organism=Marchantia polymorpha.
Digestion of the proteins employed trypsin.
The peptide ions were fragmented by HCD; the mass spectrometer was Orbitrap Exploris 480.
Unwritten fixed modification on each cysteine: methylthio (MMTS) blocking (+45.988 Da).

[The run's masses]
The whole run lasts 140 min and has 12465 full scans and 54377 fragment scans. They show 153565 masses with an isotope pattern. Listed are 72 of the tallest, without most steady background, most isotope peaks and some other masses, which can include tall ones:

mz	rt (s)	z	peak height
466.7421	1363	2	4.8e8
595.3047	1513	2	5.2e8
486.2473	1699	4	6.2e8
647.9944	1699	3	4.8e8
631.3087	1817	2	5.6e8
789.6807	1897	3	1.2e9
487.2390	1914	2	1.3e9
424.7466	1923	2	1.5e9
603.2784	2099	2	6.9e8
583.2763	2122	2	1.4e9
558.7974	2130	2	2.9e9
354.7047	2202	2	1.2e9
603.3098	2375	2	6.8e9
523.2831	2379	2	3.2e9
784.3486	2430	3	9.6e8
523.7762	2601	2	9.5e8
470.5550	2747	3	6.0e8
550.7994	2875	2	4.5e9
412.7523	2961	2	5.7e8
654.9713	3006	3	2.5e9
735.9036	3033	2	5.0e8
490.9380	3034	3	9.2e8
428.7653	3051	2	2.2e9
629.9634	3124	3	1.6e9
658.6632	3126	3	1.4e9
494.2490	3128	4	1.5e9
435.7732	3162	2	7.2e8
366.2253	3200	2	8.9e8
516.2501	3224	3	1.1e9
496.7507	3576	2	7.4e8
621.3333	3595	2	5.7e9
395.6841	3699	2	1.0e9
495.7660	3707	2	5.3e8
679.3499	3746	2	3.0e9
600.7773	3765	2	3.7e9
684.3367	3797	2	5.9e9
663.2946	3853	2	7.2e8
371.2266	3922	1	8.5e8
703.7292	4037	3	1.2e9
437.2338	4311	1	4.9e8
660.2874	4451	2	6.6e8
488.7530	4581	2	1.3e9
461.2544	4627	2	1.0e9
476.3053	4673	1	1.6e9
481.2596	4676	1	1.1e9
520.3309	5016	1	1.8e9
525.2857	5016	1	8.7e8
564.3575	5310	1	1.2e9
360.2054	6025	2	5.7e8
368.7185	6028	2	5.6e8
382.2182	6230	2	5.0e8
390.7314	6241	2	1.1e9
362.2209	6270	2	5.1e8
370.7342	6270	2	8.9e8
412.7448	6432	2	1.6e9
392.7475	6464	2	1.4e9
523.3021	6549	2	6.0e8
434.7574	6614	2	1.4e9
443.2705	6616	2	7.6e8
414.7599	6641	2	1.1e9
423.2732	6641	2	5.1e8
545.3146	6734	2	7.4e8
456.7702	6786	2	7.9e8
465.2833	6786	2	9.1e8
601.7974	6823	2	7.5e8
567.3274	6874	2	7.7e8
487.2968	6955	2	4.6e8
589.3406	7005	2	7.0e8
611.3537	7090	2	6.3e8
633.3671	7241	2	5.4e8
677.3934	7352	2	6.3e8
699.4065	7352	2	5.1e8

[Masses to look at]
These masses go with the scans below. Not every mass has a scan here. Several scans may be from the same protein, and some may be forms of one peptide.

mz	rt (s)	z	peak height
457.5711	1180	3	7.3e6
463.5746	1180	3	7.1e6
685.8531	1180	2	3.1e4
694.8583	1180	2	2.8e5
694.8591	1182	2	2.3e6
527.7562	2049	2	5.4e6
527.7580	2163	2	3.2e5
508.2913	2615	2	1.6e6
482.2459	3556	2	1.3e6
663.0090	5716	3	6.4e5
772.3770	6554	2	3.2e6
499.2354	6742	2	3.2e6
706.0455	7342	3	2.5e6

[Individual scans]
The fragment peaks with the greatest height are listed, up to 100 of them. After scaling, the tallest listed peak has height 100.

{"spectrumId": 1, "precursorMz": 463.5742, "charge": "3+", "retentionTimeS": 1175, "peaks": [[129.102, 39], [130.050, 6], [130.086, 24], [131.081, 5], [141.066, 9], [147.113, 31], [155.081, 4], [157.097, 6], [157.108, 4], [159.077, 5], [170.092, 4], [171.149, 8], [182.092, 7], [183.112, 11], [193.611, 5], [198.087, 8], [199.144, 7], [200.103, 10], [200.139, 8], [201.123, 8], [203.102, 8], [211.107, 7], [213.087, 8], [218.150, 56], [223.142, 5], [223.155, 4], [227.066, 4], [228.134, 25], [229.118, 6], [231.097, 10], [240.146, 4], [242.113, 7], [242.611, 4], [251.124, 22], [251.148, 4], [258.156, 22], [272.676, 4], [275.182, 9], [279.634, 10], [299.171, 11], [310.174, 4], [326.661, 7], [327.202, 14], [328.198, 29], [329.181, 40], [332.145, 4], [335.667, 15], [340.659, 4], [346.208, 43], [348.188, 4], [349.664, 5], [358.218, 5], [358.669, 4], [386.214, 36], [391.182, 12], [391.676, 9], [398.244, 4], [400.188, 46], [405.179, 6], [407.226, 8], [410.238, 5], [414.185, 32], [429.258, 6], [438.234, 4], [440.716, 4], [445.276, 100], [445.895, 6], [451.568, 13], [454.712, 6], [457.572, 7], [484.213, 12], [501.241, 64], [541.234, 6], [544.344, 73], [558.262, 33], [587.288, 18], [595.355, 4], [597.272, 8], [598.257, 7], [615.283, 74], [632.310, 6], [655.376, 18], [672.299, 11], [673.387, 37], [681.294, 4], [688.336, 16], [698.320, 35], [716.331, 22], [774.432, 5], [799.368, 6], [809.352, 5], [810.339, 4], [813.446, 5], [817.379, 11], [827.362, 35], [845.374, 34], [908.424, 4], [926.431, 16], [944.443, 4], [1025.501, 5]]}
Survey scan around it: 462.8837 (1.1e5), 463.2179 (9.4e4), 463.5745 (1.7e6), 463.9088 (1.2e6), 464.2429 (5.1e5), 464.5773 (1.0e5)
ID: RTQDGGTEVVQAK [0.99]
Source protein: Malate dehydrogenase (AXG93_4905s1040, A0A176VHL4)
Ions assigned:
445.276 y(4)
615.283 b(6)
544.344 y(5)
501.241 b(4)
218.150 y(2)
346.208 y(3)
329.181 y(3)-NH3
129.102 y(1)-H2O
673.387 y(6)
386.214 b(3)
698.320 b(7)-H2O
827.362 b(8)-H2O
845.374 b(8)
558.262 b(5)
414.185 b(8)-H2O^2
147.113 y(1)
328.198 y(3)-H2O
228.134 internal VQ
130.086 y(1)-NH3
716.331 b(7)
251.124 b(4)^2
258.156 b(2)
587.288 a(6)
655.376 y(6)-H2O
688.336 a(7)
926.431 b(9)-H2O
327.202 internal VVQ
484.213 b(4)-NH3
817.379 a(8)
299.171 internal VQA
200.103 internal QA
231.097 internal TE
279.634 b(5)^2
141.066 internal GT-H2O
597.272 b(6)-H2O
201.123 y(2)-NH3
200.139 y(2)-H2O
203.102 internal TE-CO
407.226 y(8)-H2O^2
171.149 internal VV-CO
213.087 internal TE-H2O
211.107 internal EV-H2O
457.572 precursor-H2O^3
598.257 b(6)-NH3
199.144 internal VV
229.118 internal EV
541.234 b(5)-NH3
193.611 b(3)^2
358.218 a(3)
349.664 b(7)-H2O^2
1025.501 b(10)-H2O
774.432 y(7)
159.077 internal GT
131.081 internal GT-CO
813.446 y(8)-H2O
223.142 y(4)^2
242.611 b(4)-NH3^2
358.669 b(7)^2
944.443 b(9)
240.146 b(2)-H2O
272.676 y(5)^2

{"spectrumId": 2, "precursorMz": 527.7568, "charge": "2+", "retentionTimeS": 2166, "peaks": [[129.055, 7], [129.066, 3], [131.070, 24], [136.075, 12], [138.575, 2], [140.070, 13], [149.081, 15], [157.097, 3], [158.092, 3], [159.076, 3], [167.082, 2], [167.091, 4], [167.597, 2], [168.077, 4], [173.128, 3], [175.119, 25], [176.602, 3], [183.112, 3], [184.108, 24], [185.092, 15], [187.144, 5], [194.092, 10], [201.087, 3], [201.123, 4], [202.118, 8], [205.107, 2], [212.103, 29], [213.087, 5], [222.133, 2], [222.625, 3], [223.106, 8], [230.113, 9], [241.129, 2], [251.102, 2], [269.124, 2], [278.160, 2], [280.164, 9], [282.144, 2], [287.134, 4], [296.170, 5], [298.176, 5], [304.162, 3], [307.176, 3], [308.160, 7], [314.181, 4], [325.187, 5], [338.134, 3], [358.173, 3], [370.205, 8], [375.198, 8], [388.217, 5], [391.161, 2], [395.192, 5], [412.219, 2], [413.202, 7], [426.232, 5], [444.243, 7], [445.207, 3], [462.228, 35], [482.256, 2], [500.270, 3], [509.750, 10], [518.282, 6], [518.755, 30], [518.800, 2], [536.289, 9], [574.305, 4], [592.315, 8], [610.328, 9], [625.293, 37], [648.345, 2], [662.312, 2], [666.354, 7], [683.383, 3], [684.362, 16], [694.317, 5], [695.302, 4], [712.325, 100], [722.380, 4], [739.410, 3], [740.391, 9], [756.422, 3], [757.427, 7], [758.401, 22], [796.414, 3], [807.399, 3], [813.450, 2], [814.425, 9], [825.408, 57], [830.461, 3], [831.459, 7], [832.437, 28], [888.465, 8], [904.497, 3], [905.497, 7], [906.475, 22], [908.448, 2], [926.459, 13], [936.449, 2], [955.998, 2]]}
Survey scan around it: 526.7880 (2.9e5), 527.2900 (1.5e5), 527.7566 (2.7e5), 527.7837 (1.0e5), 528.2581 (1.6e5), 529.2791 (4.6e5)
ID: QTISYSAER [0.90]
Source protein: non-specific serine/threonine protein kinase (Mp_7g04170, A0AAF6BW00)
Ions assigned:
712.325 y(6)
825.408 y(7)
625.293 y(5)
462.228 y(4)
518.755 precursor-H2O^2
212.103 b(2)-H2O
175.119 y(1)
926.459 y(8)
136.075 Y immonium
230.113 b(2)
375.198 y(3)
223.106 y(4)-NH3^2
202.118 a(2)
325.187 b(3)-H2O
213.087 b(2)-NH3
694.317 y(6)-H2O
287.134 y(2)-NH3
695.302 y(6)-NH3
201.123 internal IS
445.207 y(4)-NH3
158.092 y(1)-NH3
807.399 y(7)-H2O
173.128 internal IS-CO
159.076 internal SA
358.173 y(3)-NH3
183.112 internal IS-H2O
338.134 internal SYS
304.162 y(2)
201.087 internal AE
662.312 b(6)-H2O
412.219 b(4)-H2O
908.448 y(8)-H2O
251.102 internal SY

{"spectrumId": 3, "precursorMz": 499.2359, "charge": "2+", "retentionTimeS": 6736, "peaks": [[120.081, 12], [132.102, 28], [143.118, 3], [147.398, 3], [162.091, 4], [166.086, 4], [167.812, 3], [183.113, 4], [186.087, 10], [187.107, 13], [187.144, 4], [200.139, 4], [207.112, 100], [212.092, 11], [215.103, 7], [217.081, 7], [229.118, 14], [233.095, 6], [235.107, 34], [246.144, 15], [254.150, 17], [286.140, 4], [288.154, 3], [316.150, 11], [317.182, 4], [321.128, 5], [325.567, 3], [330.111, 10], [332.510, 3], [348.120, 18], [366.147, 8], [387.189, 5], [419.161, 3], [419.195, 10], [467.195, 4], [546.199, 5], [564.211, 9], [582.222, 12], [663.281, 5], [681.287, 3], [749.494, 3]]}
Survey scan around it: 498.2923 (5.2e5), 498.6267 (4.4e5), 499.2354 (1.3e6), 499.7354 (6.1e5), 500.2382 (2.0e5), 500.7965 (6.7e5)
ID: unknown

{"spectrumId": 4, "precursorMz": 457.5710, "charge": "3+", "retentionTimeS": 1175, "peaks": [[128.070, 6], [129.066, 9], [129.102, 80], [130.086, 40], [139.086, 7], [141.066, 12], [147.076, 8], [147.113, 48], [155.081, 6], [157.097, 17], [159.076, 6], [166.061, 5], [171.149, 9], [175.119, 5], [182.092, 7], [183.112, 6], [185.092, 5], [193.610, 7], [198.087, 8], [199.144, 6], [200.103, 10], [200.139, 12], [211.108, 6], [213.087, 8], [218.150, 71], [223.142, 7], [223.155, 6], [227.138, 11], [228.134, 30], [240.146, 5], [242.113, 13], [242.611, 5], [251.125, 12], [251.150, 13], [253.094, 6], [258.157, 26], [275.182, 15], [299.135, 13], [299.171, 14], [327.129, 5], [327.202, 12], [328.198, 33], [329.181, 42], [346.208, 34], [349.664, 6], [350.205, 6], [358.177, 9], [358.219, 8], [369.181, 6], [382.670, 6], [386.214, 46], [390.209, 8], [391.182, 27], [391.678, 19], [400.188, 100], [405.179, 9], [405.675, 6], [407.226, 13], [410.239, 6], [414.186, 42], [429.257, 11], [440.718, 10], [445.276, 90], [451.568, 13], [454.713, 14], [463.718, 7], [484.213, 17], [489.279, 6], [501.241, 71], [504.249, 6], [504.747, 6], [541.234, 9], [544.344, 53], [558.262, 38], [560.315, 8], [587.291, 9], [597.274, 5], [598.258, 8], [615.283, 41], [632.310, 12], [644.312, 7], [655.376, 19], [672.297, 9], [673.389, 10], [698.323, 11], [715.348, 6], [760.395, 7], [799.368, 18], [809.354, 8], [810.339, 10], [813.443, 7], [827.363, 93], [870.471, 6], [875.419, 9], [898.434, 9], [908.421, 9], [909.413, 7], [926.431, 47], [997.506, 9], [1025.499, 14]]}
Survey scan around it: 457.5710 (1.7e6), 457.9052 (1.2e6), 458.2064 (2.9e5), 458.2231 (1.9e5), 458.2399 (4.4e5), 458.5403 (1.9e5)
Compared with scan 1, the neutral mass is about 18.01 Da lighter. Shared peaks include scan 1's b(6), y(1), y(2), y(3), y(4), y(4)^2, y(5) and y(6). Shifted by that mass, divided by the ion's charge: scan 1's b(7) to 698.323, b(7)^2 to 349.664, b(8) to 827.363, b(9) to 926.431.
ID: RTQDGGT(-h2o)EVVQAK [0.90]
Source protein: Malate dehydrogenase (AXG93_4905s1040, A0A176VHL4)
Ions assigned:
827.363 b(8)
445.276 y(4)
129.102 y(1)-H2O
501.241 b(4)
218.150 y(2)
544.344 y(5)
147.113 y(1)
926.431 b(9)
386.214 b(3)
414.186 b(8)^2
329.181 y(3)-NH3
615.283 b(6)
130.086 y(1)-NH3
558.262 b(5)
346.208 y(3)
328.198 y(3)-H2O
228.134 internal VQ
258.157 b(2)
655.376 y(6)-H2O
799.368 a(8)
484.213 b(4)-NH3
454.713 b(9)-H2O^2
1025.499 b(10)
299.171 internal VQA
407.226 y(8)^2
451.568 precursor-H2O^3
327.202 internal VVQ
251.125 b(4)^2
200.139 y(2)-H2O
141.066 internal GT(-h2o)
698.323 b(7)
673.389 y(6)
200.103 internal QA
810.339 b(8)-NH3
997.506 a(10)
171.149 internal VV-CO
587.291 a(6)
541.234 b(5)-NH3
898.434 a(9)
405.179 b(8)-H2O^2
908.421 b(9)-H2O
809.354 b(8)-H2O
598.258 b(6)-NH3
358.219 a(3)
198.087 internal GGT(-h2o)
213.087 internal T(-h2o)E
463.718 b(9)^2
193.610 b(3)^2
909.413 b(9)-NH3
223.142 y(4)^2
813.443 y(8)
349.664 b(7)^2
504.747 b(10)-H2O^2 iso1
405.675 b(8)-NH3^2
199.144 internal VV
870.471 y(9)
504.249 b(10)-H2O^2
242.611 b(4)-NH3^2
240.146 b(2)-H2O
597.274 b(6)-H2O
185.092 internal T(-h2o)E-CO
327.129 internal GGT(-h2o)E

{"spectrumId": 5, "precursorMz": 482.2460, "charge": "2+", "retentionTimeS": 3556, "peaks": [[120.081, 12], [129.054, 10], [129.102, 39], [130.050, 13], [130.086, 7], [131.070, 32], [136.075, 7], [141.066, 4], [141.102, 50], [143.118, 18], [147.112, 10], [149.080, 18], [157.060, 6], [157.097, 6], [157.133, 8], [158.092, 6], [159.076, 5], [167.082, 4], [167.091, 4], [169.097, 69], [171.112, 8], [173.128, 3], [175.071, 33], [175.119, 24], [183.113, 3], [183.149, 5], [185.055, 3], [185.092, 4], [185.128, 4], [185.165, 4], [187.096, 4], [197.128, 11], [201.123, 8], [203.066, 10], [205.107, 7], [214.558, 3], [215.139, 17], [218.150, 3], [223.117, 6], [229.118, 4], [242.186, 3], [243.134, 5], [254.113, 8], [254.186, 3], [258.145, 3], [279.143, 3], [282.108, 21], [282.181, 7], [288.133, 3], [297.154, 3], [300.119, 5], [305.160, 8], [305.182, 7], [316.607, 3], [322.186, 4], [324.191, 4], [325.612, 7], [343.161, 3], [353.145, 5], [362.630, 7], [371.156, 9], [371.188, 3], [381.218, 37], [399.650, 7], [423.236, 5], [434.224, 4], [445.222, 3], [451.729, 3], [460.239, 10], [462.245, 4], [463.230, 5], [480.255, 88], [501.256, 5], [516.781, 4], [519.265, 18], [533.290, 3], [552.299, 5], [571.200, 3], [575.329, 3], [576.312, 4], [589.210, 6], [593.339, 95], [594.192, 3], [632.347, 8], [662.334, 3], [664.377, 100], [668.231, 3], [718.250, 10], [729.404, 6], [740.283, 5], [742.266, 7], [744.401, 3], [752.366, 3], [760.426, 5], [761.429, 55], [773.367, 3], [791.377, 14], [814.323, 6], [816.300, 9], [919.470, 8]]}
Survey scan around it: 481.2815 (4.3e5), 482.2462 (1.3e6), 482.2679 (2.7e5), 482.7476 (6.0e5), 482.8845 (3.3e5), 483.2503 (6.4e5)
ID: DSPAIGTFR [0.99]
Source protein: non-specific serine/threonine protein kinase (Mp_7g04170, A0AAF6BW00)
Ions assigned:
664.377 y(6)
593.339 y(5)
480.255 y(4)
169.097 internal PA
761.429 y(7)
141.102 internal PA-CO
381.218 y(7)^2
175.071 a(2)
175.119 y(1)
282.108 b(3)-H2O
143.118 internal IG-CO
120.081 F immonium
203.066 b(2)
371.156 b(4)
157.133 internal AI-CO
305.160 y(2)-NH3
171.112 internal IG
282.181 internal PAI
158.092 y(1)-NH3
157.097 internal SP-CO
353.145 b(4)-H2O
423.236 y(3)
159.076 internal GT
300.119 b(3)
463.230 y(4)-NH3
322.186 y(2)
462.245 y(4)-H2O
185.128 internal AI
185.092 internal SP
167.082 internal SP-H2O
576.312 y(5)-NH3
141.066 internal GT-H2O
575.329 y(5)-H2O
744.401 y(7)-NH3
185.055 b(2)-H2O
343.161 a(4)

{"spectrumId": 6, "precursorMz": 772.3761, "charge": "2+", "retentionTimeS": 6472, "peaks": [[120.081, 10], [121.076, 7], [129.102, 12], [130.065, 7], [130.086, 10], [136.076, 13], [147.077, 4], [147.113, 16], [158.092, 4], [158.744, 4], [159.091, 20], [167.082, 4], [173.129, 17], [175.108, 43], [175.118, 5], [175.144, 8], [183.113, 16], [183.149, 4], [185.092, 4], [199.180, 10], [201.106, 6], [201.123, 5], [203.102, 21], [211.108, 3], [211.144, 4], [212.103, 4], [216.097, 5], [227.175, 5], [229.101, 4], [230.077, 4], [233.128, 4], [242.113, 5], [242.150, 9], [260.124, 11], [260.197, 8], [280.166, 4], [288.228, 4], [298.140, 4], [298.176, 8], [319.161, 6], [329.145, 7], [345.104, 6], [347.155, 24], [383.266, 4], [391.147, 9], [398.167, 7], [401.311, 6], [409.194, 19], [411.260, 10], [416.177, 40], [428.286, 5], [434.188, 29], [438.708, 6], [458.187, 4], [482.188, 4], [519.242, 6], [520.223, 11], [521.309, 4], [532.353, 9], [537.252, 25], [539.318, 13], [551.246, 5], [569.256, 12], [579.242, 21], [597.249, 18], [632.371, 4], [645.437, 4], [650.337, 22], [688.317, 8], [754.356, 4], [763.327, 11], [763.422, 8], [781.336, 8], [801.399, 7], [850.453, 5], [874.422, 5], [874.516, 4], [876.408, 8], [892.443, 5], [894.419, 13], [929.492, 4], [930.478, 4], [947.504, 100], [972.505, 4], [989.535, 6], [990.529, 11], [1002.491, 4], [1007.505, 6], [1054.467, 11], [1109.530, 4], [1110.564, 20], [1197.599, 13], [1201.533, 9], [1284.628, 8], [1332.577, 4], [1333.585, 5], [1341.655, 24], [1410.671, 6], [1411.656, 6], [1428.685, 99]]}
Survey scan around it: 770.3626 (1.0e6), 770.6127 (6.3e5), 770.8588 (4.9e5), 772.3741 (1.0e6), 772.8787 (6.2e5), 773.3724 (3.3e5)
ID: unidentified

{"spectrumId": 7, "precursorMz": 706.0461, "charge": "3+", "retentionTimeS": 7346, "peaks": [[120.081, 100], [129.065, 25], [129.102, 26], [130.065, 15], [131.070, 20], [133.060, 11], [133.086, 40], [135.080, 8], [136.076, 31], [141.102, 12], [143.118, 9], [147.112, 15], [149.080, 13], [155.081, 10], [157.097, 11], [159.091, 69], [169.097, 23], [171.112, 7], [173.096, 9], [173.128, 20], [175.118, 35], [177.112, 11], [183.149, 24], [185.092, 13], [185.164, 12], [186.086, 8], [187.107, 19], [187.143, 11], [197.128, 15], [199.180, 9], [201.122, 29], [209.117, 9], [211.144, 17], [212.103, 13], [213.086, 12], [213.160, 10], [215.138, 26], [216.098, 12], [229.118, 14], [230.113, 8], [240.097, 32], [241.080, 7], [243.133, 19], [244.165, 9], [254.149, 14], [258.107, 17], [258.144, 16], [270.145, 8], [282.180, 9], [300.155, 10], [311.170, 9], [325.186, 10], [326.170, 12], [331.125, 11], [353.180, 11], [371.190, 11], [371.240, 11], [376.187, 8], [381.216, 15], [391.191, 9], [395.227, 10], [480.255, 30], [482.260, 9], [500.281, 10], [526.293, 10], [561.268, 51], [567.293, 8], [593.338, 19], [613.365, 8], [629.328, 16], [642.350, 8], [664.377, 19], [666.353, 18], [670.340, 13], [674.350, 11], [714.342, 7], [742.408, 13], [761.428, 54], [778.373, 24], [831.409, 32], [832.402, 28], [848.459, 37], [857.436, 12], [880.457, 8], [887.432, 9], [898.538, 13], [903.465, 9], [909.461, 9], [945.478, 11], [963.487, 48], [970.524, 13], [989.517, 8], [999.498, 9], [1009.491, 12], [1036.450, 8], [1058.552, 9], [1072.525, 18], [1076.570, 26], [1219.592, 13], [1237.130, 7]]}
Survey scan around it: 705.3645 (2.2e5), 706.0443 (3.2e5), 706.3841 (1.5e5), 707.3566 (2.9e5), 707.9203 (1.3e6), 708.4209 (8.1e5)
Against scan 5, this peptide measures about 1152.64 Da heavier. Shared peaks include scan 5's y(1), y(4), y(5), y(6), y(7) and y(7)^2.
ID: LEQEGLVGTILDSPAIGTFR [0.99]
Source protein: non-specific serine/threonine protein kinase (Mp_7g04170, A0AAF6BW00)
Ions assigned:
120.081 F immonium
761.428 y(7)
963.487 y(9)
848.459 y(8)
175.118 y(1)
480.255 y(4)
1076.570 y(10)
215.138 a(2)
243.133 b(2)
593.338 y(5)
664.377 y(6)
258.144 internal VGT
381.216 y(7)^2
670.340 b(6)
353.180 b(3)-H2O
945.478 y(9)-H2O
371.190 b(3)
300.155 internal EGL
282.180 internal PAI
909.461 b(9)-H2O
1058.552 y(10)-H2O

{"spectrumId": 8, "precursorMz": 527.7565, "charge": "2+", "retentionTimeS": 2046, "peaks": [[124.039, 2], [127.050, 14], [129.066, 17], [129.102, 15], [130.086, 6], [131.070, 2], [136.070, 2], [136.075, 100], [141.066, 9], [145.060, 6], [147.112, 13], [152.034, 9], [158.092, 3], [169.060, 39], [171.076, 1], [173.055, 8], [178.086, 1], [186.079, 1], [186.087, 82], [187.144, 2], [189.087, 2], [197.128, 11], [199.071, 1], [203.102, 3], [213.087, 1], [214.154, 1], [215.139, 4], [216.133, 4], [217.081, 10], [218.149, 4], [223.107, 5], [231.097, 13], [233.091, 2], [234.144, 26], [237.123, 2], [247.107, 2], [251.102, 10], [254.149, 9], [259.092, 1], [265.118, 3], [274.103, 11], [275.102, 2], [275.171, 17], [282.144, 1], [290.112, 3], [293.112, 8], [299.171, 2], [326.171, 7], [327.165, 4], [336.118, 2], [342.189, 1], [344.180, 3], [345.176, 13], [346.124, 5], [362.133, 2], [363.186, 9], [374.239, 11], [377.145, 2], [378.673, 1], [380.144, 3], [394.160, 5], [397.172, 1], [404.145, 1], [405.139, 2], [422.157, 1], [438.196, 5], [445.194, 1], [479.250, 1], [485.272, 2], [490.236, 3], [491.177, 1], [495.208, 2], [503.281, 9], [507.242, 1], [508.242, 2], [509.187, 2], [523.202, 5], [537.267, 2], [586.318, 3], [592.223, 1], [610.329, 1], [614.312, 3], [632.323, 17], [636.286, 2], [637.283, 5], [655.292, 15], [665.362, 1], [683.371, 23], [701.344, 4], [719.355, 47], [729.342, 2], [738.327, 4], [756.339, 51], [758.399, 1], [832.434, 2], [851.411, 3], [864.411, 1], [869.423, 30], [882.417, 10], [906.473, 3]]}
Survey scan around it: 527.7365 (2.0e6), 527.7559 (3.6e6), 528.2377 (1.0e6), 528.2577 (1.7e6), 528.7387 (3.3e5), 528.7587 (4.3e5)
ID: GQITEYESK [0.99]
Source protein: Malate dehydrogenase (AXG93_4905s1040, A0A176VHL4)
Ions assigned:
136.075 Y immonium
186.087 b(2)
756.339 y(6)
169.060 b(2)-NH3
869.423 y(7)
234.144 y(2)
129.102 y(1)-H2O
655.292 y(5)
345.176 y(3)-H2O
147.112 y(1)
231.097 internal TE
197.128 internal IT-H2O
217.081 internal ES
363.186 y(3)
293.112 internal EY
326.171 internal ITE-H2O
130.086 y(1)-NH3
637.283 y(5)-H2O
523.202 internal TEYE
394.160 internal TEY
738.327 y(6)-H2O
215.139 internal IT
216.133 y(2)-H2O
851.411 y(7)-H2O
158.092 a(2)
344.180 internal ITE
380.144 internal YES
490.236 y(8)-H2O^2
265.118 internal EY-CO
203.102 internal TE-CO
299.171 b(3)
187.144 internal IT-CO
189.087 internal ES-CO
362.133 internal YES-H2O
509.187 internal EYES
508.242 y(4)-H2O
275.102 internal EY-H2O
378.673 y(6)^2
404.145 internal EYE-H2O
213.087 internal TE-H2O
422.157 internal EYE
507.242 internal ITEY
199.071 internal ES-H2O
282.144 b(3)-NH3

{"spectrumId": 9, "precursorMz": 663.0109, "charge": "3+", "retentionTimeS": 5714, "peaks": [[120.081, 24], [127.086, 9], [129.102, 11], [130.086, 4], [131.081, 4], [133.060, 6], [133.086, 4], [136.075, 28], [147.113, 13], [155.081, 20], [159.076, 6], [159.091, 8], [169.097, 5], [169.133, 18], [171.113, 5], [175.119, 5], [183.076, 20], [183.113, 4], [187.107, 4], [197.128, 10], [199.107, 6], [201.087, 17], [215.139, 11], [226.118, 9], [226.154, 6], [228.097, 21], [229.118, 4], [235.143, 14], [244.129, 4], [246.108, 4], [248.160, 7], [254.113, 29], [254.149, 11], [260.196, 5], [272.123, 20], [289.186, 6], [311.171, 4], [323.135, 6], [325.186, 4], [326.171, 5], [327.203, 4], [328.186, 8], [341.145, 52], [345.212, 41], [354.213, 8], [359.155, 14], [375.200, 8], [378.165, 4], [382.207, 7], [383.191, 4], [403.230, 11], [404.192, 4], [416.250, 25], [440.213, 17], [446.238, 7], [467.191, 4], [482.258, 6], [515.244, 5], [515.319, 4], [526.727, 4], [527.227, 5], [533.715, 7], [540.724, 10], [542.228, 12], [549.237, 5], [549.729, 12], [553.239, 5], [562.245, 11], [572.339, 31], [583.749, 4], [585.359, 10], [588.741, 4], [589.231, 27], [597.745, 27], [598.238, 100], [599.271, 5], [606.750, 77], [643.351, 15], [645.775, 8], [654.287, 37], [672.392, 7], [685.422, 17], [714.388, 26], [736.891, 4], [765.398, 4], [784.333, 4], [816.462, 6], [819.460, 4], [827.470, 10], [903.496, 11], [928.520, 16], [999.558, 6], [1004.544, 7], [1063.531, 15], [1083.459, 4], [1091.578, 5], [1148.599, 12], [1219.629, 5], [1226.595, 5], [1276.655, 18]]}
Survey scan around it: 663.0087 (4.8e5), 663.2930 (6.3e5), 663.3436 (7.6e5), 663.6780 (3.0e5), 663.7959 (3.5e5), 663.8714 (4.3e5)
ID: (ac)-ASASVGPVGAGSTSMLGVAPTK [0.99]
Source protein: non-specific serine/threonine protein kinase (Mp_7g04170, A0AAF6BW00)
Ions assigned:
341.145 b(4)-H2O
345.212 y(3)
572.339 y(6)
254.113 b(3)-H2O
416.250 y(4)
228.097 internal SAS-H2O
183.076 b(2)-H2O
272.123 b(3)
1276.655 y(14)
440.213 b(5)-H2O
685.422 y(7)
201.087 b(2)
359.155 b(4)
147.113 y(1)
1148.599 y(12)
129.102 y(1)-H2O
903.496 y(9)
254.149 internal VGP
328.186 y(3)-NH3
248.160 y(2)
1004.544 y(10)
382.207 internal PVGAG
816.462 y(8)
1219.629 y(13)
1091.578 y(11)
515.244 b(6)
515.319 y(5)
327.203 y(3)-H2O
246.108 internal SAS
244.129 a(3)
311.171 internal GPVG
325.186 internal PVGA
736.891 y(16)^2
130.086 y(1)-NH3
765.398 y(17)^2

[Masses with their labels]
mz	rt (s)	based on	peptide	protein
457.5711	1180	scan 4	RTQDGGT(-h2o)EVVQAK	Malate dehydrogenase (A0A176VHL4)
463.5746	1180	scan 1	RTQDGGTEVVQAK	Malate dehydrogenase (A0A176VHL4)
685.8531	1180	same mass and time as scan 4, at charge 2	RTQDGGT(-h2o)EVVQAK	Malate dehydrogenase (A0A176VHL4)
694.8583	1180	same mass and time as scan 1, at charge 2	RTQDGGTEVVQAK	Malate dehydrogenase (A0A176VHL4)
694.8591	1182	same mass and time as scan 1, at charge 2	RTQDGGTEVVQAK	Malate dehydrogenase (A0A176VHL4)
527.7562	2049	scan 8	GQITEYESK	Malate dehydrogenase (A0A176VHL4)
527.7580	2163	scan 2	QTISYSAER	non-specific serine/threonine protein kinase (A0AAF6BW00)
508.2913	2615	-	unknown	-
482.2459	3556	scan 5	DSPAIGTFR	non-specific serine/threonine protein kinase (A0AAF6BW00)
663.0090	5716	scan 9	(ac)-ASASVGPVGAGSTSMLGVAPTK	non-specific serine/threonine protein kinase (A0AAF6BW00)
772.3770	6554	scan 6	unknown	-
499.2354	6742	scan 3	unknown	-
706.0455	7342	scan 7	LEQEGLVGTILDSPAIGTFR	non-specific serine/threonine protein kinase (A0AAF6BW00)

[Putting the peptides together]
- Scans 1, 4 and 8: 2 peptides of Malate dehydrogenase (AXG93_4905s1040, A0A176VHL4). These scans cover residues 239-251 and 317-325 of its 348 residues.
- Scans 2, 5, 7 and 9: 4 peptides of non-specific serine/threonine protein kinase (Mp_7g04170, A0AAF6BW00). These scans cover residues 31-50, 57-78 and 138-146 of its 478 residues.